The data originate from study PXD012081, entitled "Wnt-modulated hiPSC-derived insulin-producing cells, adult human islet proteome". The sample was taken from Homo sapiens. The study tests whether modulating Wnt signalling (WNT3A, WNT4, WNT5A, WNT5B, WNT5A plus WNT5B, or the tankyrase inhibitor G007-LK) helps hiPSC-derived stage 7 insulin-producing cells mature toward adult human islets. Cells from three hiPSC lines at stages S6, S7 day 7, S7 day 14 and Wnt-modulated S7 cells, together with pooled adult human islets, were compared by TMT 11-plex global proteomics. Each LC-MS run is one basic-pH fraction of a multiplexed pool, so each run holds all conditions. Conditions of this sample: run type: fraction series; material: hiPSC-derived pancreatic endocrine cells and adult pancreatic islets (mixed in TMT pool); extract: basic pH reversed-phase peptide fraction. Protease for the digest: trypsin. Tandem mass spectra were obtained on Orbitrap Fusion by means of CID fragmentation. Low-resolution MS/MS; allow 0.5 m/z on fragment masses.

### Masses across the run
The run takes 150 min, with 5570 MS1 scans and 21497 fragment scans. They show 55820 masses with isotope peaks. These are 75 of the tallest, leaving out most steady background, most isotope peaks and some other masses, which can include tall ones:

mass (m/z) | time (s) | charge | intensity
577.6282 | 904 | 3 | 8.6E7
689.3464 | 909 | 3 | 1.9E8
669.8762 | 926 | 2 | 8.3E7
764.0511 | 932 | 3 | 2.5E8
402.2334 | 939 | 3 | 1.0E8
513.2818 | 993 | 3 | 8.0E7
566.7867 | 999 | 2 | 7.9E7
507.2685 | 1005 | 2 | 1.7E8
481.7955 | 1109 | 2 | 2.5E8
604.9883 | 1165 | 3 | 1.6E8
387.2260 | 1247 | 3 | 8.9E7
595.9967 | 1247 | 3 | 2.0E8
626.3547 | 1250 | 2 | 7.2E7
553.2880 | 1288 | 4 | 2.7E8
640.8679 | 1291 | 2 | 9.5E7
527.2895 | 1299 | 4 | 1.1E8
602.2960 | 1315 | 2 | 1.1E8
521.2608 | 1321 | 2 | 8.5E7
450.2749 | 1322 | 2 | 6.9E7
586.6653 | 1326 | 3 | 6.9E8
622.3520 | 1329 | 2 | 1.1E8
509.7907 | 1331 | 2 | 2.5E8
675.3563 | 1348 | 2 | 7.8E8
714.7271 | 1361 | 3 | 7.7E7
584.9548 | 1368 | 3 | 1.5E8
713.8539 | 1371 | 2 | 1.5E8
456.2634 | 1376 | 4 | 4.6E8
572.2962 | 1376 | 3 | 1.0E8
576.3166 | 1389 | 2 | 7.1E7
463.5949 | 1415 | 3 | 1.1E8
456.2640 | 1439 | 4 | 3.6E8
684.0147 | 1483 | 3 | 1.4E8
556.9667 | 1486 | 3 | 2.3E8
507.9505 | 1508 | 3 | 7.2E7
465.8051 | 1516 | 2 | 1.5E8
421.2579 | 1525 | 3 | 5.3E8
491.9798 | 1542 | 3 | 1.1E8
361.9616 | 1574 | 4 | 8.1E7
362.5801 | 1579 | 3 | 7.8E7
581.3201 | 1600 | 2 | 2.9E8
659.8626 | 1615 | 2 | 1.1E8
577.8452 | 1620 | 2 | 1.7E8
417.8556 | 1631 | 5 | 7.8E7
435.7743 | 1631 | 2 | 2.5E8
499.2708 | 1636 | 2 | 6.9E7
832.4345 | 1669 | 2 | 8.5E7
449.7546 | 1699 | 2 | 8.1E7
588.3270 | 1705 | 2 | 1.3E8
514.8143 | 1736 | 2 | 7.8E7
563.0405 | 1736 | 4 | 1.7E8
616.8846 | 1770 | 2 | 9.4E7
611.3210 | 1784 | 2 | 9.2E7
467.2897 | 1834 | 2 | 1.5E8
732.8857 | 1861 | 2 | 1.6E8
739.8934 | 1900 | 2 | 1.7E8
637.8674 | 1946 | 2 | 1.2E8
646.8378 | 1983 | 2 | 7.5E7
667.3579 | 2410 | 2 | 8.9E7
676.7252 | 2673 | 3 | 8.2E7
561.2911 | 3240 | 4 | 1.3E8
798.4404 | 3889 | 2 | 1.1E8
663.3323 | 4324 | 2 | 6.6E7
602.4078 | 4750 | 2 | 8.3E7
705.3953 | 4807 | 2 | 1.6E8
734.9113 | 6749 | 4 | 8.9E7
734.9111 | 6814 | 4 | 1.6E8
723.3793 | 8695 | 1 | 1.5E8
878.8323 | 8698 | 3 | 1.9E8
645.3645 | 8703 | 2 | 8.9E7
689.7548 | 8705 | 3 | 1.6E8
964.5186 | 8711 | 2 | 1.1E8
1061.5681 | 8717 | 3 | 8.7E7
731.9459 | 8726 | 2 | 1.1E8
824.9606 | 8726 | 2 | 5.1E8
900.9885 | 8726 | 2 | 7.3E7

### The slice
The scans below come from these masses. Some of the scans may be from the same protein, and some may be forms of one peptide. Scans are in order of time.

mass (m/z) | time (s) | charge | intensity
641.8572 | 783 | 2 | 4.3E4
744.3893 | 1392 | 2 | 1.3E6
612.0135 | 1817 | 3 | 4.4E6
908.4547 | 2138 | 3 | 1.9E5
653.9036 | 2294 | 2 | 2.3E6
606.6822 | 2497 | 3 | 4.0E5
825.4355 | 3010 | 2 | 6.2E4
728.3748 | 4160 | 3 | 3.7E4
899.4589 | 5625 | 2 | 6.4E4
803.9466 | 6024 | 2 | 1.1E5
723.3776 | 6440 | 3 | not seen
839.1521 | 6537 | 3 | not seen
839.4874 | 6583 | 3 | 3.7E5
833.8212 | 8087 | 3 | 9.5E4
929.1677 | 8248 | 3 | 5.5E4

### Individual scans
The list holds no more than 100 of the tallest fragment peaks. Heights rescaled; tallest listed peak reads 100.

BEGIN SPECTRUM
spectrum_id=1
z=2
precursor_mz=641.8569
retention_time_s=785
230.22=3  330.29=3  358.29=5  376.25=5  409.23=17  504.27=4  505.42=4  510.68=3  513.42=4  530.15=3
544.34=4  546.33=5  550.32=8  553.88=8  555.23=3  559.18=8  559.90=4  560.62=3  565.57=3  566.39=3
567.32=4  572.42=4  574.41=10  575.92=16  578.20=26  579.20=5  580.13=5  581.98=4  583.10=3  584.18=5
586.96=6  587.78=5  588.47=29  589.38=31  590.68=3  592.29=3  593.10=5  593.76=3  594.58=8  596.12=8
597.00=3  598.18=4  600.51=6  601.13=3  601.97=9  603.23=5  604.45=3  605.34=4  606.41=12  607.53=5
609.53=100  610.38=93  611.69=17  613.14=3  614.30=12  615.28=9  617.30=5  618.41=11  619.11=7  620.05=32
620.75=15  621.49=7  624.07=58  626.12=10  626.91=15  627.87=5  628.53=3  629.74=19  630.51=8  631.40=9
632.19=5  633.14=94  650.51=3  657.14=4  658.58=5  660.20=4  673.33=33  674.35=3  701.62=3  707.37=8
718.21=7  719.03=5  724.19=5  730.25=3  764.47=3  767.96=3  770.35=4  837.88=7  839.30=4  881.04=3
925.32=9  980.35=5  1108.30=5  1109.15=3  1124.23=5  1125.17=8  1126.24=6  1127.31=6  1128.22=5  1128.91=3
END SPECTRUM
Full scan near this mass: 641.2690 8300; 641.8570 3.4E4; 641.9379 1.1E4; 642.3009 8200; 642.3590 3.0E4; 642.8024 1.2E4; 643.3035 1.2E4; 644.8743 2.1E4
Interpreted peaks: 513.42 = y4; 610.38 = y5; 925.32 = y8; 358.29 = b1; 559.18 = b3; 673.33 = b4; 770.35 = b5; 707.37 = y6-NH3; 330.29 = a1; 633.14 = prec-H2O++; 674.35 = b4 M+1
Proposed peptides:
#1 [+229.1629]-QSNNPPLQR: confident, 98%

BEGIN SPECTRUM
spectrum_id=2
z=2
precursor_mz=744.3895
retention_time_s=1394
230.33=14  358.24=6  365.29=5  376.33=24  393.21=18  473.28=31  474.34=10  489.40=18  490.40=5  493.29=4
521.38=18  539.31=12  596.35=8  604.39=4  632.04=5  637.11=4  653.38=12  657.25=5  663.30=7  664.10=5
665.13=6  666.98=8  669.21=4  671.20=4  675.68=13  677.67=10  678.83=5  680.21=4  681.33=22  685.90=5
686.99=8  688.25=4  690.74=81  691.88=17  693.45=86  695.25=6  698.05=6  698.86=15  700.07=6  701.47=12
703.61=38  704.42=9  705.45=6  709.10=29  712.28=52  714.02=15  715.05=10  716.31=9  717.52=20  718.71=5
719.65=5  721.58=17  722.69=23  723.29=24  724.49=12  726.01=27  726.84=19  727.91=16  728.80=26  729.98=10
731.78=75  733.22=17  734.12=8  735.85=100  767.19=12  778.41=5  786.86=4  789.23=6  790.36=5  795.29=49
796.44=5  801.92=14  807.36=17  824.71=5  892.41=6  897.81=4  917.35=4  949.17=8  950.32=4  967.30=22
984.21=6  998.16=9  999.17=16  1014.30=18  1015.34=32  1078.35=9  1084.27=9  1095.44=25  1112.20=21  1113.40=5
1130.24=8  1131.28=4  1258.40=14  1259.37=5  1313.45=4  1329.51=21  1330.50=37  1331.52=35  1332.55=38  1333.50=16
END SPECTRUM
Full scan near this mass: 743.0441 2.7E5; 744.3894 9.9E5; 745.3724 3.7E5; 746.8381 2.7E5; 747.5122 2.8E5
Interpreted peaks: 376.33 = y1; 539.31 = y2; 596.35 = y3; 693.45 = y4; 807.36 = y5; 967.30 = y6; 1095.44 = y7; 393.21 = b1; 681.33 = b3; 795.29 = b4; 892.41 = b5; 358.24 = y1-H2O; 663.30 = b3-H2O; 778.41 = b4-NH3; 365.29 = a1; 493.29 = a2; 653.38 = a3; 521.38 = b2 or y2-H2O; 796.44 = b4 M+1
Proposed peptides:
#1 [+229.1629]-YQC[+57.0215]NPGYK[+229.1629]: confident, 99%

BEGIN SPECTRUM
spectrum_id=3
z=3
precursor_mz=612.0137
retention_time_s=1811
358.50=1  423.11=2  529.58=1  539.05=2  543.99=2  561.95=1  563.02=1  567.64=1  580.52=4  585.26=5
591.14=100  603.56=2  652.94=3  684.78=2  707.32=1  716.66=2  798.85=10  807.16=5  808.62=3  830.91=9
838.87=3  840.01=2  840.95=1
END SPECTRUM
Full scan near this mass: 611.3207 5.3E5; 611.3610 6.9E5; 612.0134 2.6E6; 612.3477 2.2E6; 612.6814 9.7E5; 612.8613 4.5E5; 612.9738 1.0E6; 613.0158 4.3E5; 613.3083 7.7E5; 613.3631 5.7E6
Interpreted peaks: 423.11 = b3++; 830.91 = b10++; 585.26 = y5-NH3
Proposed peptides:
#1 [+229.1629]-QK[+229.1629]EM[+15.9949]LQAQLDR: fairly confident, 90%

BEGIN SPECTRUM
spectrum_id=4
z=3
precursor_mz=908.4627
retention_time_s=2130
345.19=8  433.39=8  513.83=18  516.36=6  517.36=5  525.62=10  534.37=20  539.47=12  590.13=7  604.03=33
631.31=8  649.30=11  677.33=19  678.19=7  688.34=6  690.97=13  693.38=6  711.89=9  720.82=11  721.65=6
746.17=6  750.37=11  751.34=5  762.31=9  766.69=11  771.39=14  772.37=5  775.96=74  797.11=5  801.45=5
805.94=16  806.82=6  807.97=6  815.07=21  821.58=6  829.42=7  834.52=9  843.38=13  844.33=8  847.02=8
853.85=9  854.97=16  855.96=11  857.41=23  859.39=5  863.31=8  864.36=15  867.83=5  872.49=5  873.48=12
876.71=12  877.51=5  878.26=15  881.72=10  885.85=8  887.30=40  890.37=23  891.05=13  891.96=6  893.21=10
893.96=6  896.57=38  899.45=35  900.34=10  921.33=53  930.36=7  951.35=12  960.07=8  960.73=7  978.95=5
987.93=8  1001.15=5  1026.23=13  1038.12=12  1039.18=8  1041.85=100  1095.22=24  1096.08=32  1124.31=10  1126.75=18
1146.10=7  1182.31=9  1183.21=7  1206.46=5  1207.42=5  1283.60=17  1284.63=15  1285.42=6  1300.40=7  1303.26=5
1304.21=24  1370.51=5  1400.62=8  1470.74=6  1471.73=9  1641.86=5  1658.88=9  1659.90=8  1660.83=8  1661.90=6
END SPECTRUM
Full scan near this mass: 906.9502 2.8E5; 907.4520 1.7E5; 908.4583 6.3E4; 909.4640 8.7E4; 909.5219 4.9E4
Interpreted peaks: 534.37 = y3; 649.30 = y4; 750.37 = y5; 864.36 = y6; 951.35 = y7; 1182.31 = y10; 1283.60 = y11; 1370.51 = y12; 873.48 = y15++; 921.33 = b4; 539.47 = b6++; 1206.46 = b7; 604.03 = b7++; 720.82 = b9++; 771.39 = b10++; 843.38 = b12++; 887.30 = b13++; 930.36 = b14++; 987.93 = b15++; 1038.12 = b16++; 1146.10 = b18++; 516.36 = y3-H2O; 631.31 = y4-H2O; 762.31 = b10-H2O++; 805.94 = b11-H2O++; 815.07 = b11++ or y14-H2O++; 834.52 = b3 or b12-H2O++; 1095.22 = y9 or b17++; 751.34 = y5 M+1; 1183.21 = y10 M+1; 1284.63 = y11 M+1
Proposed peptides:
#1 [+229.1629]-K[+229.1629]SC[+57.0215]SGVEFSTSGSSNTDTGK[+229.1629]: confident, 99%

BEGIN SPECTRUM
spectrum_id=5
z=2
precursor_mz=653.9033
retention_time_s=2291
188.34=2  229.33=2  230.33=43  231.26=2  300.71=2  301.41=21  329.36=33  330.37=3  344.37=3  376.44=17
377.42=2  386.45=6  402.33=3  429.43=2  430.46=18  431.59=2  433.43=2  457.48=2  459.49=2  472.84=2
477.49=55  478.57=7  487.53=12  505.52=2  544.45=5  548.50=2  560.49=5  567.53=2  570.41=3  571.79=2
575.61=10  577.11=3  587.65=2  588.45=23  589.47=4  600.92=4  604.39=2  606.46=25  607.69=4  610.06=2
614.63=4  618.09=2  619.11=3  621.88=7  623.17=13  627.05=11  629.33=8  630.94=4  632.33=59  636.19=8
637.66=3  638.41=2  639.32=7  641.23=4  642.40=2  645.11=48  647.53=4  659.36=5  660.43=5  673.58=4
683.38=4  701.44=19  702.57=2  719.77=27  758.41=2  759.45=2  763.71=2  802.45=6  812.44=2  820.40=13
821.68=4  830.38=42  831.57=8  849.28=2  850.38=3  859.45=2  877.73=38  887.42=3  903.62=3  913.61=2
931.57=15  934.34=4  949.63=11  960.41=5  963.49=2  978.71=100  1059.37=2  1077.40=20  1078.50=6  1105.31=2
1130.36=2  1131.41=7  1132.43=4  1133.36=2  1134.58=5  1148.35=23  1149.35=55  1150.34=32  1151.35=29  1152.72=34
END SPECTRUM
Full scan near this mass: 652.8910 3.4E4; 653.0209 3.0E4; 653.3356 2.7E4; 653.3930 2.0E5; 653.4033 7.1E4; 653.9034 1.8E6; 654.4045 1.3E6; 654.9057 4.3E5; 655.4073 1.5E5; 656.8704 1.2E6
Interpreted peaks: 376.44 = y1; 477.49 = y2; 606.46 = y3; 719.77 = y4; 820.40 = y5; 877.73 = y6; 978.71 = y7; 329.36 = b1; 430.46 = b2; 487.53 = b3; 588.45 = b4; 701.44 = b5; 830.38 = b6; 931.57 = b7; 570.41 = b4-H2O; 913.61 = b7-H2O; 301.41 = a1; 645.11 = prec-H2O++; 377.42 = y1 M+1; 431.59 = b2 M+1; 478.57 = y2 M+1; 831.57 = b6 M+1
Proposed peptides:
#1 [+229.1629]-VTGTLETK[+229.1629]: confident, 99%

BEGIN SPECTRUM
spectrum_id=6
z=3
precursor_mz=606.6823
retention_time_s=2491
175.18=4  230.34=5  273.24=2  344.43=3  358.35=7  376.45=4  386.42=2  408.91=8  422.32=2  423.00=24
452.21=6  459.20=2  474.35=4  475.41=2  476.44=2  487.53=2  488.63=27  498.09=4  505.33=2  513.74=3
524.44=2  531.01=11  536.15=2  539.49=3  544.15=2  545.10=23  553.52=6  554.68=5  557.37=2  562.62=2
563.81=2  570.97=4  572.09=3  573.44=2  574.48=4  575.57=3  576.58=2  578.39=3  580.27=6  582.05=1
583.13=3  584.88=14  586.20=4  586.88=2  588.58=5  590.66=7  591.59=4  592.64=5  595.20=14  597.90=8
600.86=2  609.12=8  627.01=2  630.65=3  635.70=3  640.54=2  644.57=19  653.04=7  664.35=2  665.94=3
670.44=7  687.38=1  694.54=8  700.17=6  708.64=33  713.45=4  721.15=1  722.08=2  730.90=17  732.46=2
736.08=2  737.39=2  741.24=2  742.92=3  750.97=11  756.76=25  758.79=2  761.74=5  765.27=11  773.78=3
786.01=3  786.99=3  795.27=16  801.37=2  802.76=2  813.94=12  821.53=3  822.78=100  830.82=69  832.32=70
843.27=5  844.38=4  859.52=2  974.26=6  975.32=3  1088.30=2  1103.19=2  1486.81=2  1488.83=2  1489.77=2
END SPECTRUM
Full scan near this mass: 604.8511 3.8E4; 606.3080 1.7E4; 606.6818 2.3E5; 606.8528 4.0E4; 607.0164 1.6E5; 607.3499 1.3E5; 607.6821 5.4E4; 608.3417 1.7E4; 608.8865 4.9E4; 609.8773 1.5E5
Interpreted peaks: 175.18 = y1; 531.01 = y4; 422.32 = y7++; 730.90 = y10++; 423.00 = b3++; 488.63 = b4++; 545.10 = b5++; 609.12 = b6++; 644.57 = b7++; 708.64 = b8++; 765.27 = b9++; 822.78 = b10++; 756.76 = b9-NH3++; 813.94 = b10-NH3++ or b10-H2O++
Proposed peptides:
#1 [+229.1629]-QK[+229.1629]EMLQAQLDR: confident, 99%

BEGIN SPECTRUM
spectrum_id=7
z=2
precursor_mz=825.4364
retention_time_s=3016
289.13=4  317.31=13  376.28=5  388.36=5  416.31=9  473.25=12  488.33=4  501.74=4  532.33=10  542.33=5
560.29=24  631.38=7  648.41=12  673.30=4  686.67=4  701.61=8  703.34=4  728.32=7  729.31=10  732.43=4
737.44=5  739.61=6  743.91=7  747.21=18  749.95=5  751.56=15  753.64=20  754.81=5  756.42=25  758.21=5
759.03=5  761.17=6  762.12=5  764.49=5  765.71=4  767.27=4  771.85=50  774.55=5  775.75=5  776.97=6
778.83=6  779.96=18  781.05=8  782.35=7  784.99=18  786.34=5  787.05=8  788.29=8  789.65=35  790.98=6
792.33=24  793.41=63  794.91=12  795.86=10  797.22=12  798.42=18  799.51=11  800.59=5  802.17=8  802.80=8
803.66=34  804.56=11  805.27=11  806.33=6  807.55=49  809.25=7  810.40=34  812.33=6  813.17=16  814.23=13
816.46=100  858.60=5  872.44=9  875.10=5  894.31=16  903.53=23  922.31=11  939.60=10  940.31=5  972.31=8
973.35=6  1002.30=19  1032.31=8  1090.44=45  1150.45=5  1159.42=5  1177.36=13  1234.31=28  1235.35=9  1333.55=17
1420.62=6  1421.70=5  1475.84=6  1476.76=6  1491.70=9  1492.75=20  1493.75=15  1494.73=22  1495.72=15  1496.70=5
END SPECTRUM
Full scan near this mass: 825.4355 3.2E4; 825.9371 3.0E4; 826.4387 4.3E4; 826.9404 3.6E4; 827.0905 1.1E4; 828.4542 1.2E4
Interpreted peaks: 488.33 = y4; 648.41 = y5; 747.21 = y6; 894.31 = y7; 1090.44 = y9; 1177.36 = y10; 1234.31 = y11; 1333.55 = y12; 317.31 = b1; 416.31 = b2; 473.25 = b3; 560.29 = b4; 756.42 = b6; 903.53 = b7; 1002.30 = b8; 1475.84 = b12; 1159.42 = y10-H2O; 542.33 = b4-H2O; 388.36 = a2; 532.33 = a4; 728.32 = a6; 816.46 = prec-H2O++; 1235.35 = y11 M+1; 1476.76 = b12 M+1
Proposed peptides:
#1 [+229.1629]-SVGSPVFVC[+57.0215]QANR: confident, 99%

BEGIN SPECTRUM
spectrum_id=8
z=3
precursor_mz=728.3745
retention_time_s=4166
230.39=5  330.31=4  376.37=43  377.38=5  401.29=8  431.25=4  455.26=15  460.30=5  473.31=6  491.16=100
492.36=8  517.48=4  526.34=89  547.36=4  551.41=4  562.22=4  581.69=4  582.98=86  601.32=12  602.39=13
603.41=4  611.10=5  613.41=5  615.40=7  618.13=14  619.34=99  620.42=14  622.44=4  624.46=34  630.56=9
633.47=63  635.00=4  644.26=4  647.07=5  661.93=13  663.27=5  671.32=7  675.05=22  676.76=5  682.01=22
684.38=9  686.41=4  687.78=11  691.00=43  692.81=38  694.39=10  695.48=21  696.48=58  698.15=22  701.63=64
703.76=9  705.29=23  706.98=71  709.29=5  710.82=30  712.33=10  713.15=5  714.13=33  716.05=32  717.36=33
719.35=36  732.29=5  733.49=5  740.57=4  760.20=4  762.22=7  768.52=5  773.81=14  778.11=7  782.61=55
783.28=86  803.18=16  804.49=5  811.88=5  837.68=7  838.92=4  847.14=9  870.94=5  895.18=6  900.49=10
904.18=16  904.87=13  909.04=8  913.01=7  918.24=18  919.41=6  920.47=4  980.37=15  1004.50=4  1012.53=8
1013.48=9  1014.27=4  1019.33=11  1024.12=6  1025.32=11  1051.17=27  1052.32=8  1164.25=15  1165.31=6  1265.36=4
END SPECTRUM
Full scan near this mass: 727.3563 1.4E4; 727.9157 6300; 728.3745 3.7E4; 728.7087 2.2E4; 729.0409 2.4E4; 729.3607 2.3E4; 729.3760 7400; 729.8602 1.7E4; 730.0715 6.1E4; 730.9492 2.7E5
Interpreted peaks: 376.37 = y1; 491.16 = y2; 619.34 = y3; 732.29 = y4; 803.18 = y5; 918.24 = y6; 1019.33 = y7; 602.39 = y9++; 615.40 = b3; 762.22 = b4; 455.26 = b5++; 980.37 = b6; 526.34 = b7++; 582.98 = b8++; 633.47 = b9++; 691.00 = b10++; 783.28 = b12++; 847.14 = b13++; 473.31 = y2-H2O; 601.32 = y3-H2O; 900.49 = y6-H2O; 624.46 = b9-H2O++; 682.01 = b10-H2O++; 717.36 = b11-H2O++; 773.81 = b12-H2O++; 377.38 = y1 M+1; 492.36 = y2 M+1; 620.42 = y3 M+1; 919.41 = y6 M+1
Proposed peptides:
#1 [+229.1629]-QQEM[+15.9949]M[+15.9949]AALTDAIQDK[+229.1629]: confident, 99%

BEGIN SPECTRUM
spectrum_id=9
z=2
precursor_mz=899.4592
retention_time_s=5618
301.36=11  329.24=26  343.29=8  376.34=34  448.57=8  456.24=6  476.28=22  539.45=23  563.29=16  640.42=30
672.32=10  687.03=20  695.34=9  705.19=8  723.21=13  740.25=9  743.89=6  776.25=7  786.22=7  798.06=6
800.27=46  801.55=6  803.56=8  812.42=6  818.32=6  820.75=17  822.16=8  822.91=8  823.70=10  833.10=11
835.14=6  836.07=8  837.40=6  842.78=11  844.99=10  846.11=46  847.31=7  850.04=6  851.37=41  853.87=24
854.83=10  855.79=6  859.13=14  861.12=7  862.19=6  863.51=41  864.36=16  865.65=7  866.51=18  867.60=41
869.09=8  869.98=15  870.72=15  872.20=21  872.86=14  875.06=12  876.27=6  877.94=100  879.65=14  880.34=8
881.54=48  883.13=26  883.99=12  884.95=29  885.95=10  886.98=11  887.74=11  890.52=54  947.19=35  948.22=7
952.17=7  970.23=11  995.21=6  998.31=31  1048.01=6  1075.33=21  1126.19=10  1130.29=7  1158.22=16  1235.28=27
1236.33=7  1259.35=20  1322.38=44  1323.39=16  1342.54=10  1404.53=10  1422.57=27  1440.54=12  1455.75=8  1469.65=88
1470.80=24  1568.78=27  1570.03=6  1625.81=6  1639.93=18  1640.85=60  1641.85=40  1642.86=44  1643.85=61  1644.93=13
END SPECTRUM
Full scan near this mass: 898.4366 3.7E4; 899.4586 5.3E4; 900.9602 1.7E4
Interpreted peaks: 376.34 = y1; 539.45 = y2; 640.42 = y3; 800.27 = y4; 947.19 = y5; 1075.33 = y6; 1235.28 = y7; 1322.38 = y8; 1469.65 = y9; 329.24 = b1; 476.28 = b2; 563.29 = b3; 723.21 = b4; 851.37 = b5; 998.31 = b6; 1259.35 = b8; 1422.57 = b9; 705.19 = b4-H2O; 1404.53 = b9-H2O; 301.36 = a1; 695.34 = a4; 890.52 = prec-H2O++; 948.22 = y5 M+1; 1236.33 = y7 M+1; 1323.39 = y8 M+1; 1470.80 = y9 M+1
Proposed peptides:
#1 [+229.1629]-VFSC[+57.0215]QFC[+57.0215]TYK[+229.1629]: confident, 99%

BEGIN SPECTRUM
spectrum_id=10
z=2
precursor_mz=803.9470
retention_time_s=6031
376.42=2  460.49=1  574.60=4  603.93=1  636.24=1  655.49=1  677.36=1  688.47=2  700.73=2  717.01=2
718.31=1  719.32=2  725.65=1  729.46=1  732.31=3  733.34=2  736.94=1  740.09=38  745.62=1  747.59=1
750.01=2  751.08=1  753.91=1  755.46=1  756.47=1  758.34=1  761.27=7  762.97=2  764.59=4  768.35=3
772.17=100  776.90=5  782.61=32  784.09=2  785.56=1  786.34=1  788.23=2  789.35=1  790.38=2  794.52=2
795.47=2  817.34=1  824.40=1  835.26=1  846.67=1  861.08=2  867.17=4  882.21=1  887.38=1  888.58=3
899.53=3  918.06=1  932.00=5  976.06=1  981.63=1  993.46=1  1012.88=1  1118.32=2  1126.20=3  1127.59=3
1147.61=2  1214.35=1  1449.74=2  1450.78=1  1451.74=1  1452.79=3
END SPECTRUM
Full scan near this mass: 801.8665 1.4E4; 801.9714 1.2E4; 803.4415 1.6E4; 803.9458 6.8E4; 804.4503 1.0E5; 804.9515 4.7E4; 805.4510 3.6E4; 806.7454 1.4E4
Interpreted peaks: 888.58 = y7; 719.32 = b4
Proposed peptides:
#1 [+229.1629]-VQM[+15.9949]DM[+15.9949]LQVLLR: tentative, 45%

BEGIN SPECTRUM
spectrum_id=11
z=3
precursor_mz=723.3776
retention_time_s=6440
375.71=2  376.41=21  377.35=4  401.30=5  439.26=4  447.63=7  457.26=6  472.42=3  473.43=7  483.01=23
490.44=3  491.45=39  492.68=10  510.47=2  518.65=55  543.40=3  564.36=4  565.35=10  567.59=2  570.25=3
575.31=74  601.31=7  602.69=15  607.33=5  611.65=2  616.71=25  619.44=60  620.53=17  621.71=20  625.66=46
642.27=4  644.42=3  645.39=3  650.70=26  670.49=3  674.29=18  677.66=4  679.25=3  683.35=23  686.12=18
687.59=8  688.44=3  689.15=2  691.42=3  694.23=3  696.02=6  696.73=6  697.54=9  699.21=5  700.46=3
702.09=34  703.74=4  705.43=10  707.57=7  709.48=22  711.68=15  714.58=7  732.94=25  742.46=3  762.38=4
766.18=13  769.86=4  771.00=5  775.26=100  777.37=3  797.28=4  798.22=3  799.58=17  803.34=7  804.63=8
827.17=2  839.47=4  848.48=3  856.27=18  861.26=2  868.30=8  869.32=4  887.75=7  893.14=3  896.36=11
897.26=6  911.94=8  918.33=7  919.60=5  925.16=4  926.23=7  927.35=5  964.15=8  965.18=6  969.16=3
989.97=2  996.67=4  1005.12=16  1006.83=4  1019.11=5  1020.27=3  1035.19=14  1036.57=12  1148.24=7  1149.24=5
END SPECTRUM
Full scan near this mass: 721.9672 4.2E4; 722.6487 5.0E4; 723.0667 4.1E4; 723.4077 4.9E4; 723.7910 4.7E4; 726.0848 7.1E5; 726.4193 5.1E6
Compared with scan 8, this peptide measures about 14.99 Da lighter. The peaks in common include scan 8's y1, y2, y3 and y9++. Moved by the same mass, divided by the ion's charge: that scan's b7++ to 518.65, b8++ to 575.31, b9++ to 625.66, b10++ to 683.35.
Interpreted peaks: 376.41 = y1; 491.45 = y2; 619.44 = y3; 602.69 = y9++; 1036.57 = b7; 518.65 = b7++; 575.31 = b8++; 625.66 = b9++; 683.35 = b10++; 775.26 = b12++; 473.43 = y2-H2O; 714.58 = y4-H2O; 377.35 = y1 M+1; 620.53 = y3 M+1
Proposed peptides:
#1 [+229.1629]-QQ[+0.9840]EM[+15.9949]MAALTDAIQDK[+229.1629]: tentative, 50%
#2 [+229.1629]-Q[+0.9840]QEM[+15.9949]MAALTDAIQDK[+229.1629]: doubtful, 25%
#3 [+229.1629]-QQEM[+15.9949]MAALTDAIQDK[+229.1629] as its M+1 isotope: doubtful, 10%
Either deamidation, or the instrument picked a heavier isotope.

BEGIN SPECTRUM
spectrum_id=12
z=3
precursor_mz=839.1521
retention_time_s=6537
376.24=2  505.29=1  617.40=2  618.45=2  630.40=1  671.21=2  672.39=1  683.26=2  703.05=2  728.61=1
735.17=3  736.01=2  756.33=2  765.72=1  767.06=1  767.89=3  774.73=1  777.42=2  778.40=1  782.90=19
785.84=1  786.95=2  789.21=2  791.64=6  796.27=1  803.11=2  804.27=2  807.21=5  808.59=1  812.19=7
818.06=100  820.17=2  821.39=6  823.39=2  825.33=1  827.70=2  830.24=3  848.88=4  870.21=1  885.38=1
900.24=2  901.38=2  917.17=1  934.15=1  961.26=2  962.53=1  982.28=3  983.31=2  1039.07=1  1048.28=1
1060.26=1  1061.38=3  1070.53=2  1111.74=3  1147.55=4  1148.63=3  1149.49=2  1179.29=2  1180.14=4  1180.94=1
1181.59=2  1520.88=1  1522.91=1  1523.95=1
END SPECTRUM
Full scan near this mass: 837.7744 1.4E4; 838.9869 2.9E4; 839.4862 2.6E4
Interpreted peaks: 376.24 = y1; 703.05 = y8++; 767.89 = y9++; 1111.74 = b9; 791.64 = b11++; 782.90 = b11-NH3++ or b11-H2O++
Proposed peptides:
#1 [+229.1629]-SGPVILADEIK[+229.1629]NPAM[+15.9949]EK[+229.1629]: confident, 99%

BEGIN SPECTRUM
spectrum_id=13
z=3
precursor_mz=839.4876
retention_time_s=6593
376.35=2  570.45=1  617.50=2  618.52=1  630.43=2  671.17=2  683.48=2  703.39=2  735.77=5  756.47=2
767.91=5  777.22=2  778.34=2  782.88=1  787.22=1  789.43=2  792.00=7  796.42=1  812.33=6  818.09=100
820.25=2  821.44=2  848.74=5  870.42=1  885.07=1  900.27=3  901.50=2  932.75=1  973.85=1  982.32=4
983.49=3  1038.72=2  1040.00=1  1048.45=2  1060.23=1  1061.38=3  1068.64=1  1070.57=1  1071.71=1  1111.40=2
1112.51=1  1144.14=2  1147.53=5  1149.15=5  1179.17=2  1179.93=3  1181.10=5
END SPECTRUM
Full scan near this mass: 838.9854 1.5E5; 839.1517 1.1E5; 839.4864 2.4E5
Interpreted peaks: 820.25 = y5; 982.32 = b8; 1111.40 = b9; 1061.38 = b16-H2O++; 1112.51 = b9 M+1
Proposed peptides:
#1 [+229.1629]-SGPVILADEIK[+229.1629]NPAM[+15.9949]EK[+229.1629] as its M+1 isotope: leaning, 70%
#2 [+229.1629]-SGPVILADEIK[+229.1629]NP[+15.9949]AMEK[+229.1629] as its M+1 isotope: doubtful, 10%
Too few site-determining ions to place the modification firmly.

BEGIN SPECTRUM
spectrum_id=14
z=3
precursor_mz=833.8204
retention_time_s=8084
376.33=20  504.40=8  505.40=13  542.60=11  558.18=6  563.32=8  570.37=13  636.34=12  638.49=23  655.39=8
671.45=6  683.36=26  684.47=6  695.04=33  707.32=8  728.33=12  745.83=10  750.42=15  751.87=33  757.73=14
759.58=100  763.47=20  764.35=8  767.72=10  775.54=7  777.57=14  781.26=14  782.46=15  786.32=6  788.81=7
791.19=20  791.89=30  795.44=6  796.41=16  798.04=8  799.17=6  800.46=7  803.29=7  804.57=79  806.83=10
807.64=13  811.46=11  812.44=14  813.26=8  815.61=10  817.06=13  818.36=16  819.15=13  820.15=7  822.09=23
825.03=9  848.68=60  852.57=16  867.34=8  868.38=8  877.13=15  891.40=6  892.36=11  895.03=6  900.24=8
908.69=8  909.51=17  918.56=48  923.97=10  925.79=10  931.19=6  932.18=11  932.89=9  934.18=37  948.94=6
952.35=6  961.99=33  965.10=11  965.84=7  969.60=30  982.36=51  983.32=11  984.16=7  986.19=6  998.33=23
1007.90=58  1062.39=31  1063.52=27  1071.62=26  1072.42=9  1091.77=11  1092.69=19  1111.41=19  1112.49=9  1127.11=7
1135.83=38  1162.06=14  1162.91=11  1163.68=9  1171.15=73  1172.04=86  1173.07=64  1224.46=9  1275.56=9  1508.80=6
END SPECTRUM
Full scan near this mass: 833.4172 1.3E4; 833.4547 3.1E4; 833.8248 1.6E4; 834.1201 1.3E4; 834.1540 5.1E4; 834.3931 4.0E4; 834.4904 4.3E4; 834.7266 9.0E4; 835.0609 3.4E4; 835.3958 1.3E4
Relative to scan 12, this peptide measures about 16.00 Da lighter. Shared peaks include that scan's b11++ and y1. Moved by the same mass, divided by the ion's charge: scan 12's y8++ to 695.04, y9++ to 759.58.
Interpreted peaks: 376.33 = y1; 505.40 = y2; 636.34 = y3; 707.32 = y4; 804.57 = y5; 918.56 = y6; 695.04 = y8++; 759.58 = y9++; 817.06 = y10++; 852.57 = y11++; 909.51 = y12++; 965.84 = y13++; 570.37 = b4; 683.36 = b5; 796.41 = b6; 791.89 = b11++; 848.68 = b12++; 932.89 = b14++; 998.33 = b15++; 1062.39 = b16++; 684.47 = b5 M+1
Proposed peptides:
#1 [+229.1629]-SGPVILADEIK[+229.1629]NPAMEK[+229.1629]: confident, 99%

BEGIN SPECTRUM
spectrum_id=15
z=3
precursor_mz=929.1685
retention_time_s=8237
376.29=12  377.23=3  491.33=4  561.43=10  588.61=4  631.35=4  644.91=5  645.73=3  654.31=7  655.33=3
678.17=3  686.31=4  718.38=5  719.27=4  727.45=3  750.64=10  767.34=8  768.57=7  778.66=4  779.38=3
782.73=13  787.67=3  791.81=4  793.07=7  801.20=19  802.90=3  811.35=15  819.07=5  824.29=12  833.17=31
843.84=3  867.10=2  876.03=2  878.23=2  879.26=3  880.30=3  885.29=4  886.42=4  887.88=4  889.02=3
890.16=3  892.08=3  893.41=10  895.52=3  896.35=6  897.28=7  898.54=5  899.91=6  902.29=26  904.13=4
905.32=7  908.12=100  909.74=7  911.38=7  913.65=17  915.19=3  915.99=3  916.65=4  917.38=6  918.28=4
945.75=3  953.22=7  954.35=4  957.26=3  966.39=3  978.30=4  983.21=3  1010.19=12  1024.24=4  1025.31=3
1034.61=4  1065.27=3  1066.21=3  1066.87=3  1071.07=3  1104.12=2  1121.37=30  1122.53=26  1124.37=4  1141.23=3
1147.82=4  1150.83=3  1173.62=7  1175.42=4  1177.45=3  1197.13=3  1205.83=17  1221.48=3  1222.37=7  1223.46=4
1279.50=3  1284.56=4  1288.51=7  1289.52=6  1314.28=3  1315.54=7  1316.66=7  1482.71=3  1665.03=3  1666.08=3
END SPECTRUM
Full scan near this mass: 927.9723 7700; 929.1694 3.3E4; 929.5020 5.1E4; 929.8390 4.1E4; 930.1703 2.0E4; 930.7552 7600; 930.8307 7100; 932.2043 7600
Interpreted peaks: 376.29 = y1; 491.33 = y2; 654.31 = y3; 767.34 = y4; 896.35 = y5; 1121.37 = y8; 561.43 = y8++; 718.38 = b10++; 782.73 = b11++; 833.17 = b12++; 1010.19 = b16++; 1205.83 = b19++; 811.35 = b5-NH3; 908.12 = b14-H2O++; 824.29 = b12-H2O++ or b12-NH3++; 377.23 = y1 M+1; 655.33 = y3 M+1; 1122.53 = y8 M+1
Proposed peptides:
#1 [+229.1629]-LVTREEFAIM[+15.9949]QTPAGELYDK[+229.1629]: confident, 99%

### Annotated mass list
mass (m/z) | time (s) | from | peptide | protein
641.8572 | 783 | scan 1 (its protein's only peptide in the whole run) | [+229.1629]-QSNNPPLQR | CPSF4 (rests on one peptide)
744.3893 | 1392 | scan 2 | [+229.1629]-YQC[+57.0215]NPGYK[+229.1629] | SVEP1
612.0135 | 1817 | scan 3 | [+229.1629]-QK[+229.1629]EM[+15.9949]LQAQLDR | GCN1
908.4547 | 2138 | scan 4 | [+229.1629]-K[+229.1629]SC[+57.0215]SGVEFSTSGSSNTDTGK[+229.1629] | VDAC2
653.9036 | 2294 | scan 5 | [+229.1629]-VTGTLETK[+229.1629] | VDAC2
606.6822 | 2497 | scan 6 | [+229.1629]-QK[+229.1629]EMLQAQLDR | GCN1
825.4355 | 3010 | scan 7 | [+229.1629]-SVGSPVFVC[+57.0215]QANR | SVEP1
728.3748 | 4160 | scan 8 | [+229.1629]-QQEM[+15.9949]M[+15.9949]AALTDAIQDK[+229.1629] | GCN1
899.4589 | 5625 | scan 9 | [+229.1629]-VFSC[+57.0215]QFC[+57.0215]TYK[+229.1629] | ZNF462
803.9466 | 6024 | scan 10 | [+229.1629]-VQM[+15.9949]DM[+15.9949]LQVLLR (only a guess) | POLD1, if the peptide is right
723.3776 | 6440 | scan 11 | [+229.1629]-QQ[+0.9840]EM[+15.9949]MAALTDAIQDK[+229.1629] (uncertain) | GCN1
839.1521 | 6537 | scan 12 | [+229.1629]-SGPVILADEIK[+229.1629]NPAM[+15.9949]EK[+229.1629] | ARFIP1
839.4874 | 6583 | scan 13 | [+229.1629]-SGPVILADEIK[+229.1629]NPAM[+15.9949]EK[+229.1629] as its M+1 isotope (uncertain) | ARFIP1, if the peptide is right
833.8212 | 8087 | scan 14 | [+229.1629]-SGPVILADEIK[+229.1629]NPAMEK[+229.1629] | ARFIP1
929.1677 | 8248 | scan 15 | [+229.1629]-LVTREEFAIM[+15.9949]QTPAGELYDK[+229.1629] | GCN1

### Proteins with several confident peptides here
- Scans 2 and 7: 2 peptides of Sushi, von Willebrand factor type A, EGF and pentraxin domain-containing protein 1 (SVEP1, Q4LDE5). These scans cover residues 2229-2249 of its 3571 residues.
- Scans 3, 6, 8, 11 and 15: 3 peptides of Stalled ribosome sensor GCN1 (GCN1, Q92616). These scans cover residues 757-776, 830-840 and 1415-1429 of its 2671 residues.
- Scans 4 and 5: 2 peptides of Non-selective voltage-gated ion channel VDAC2 (VDAC2, P45880). These scans cover residues 45-72 of its 294 residues.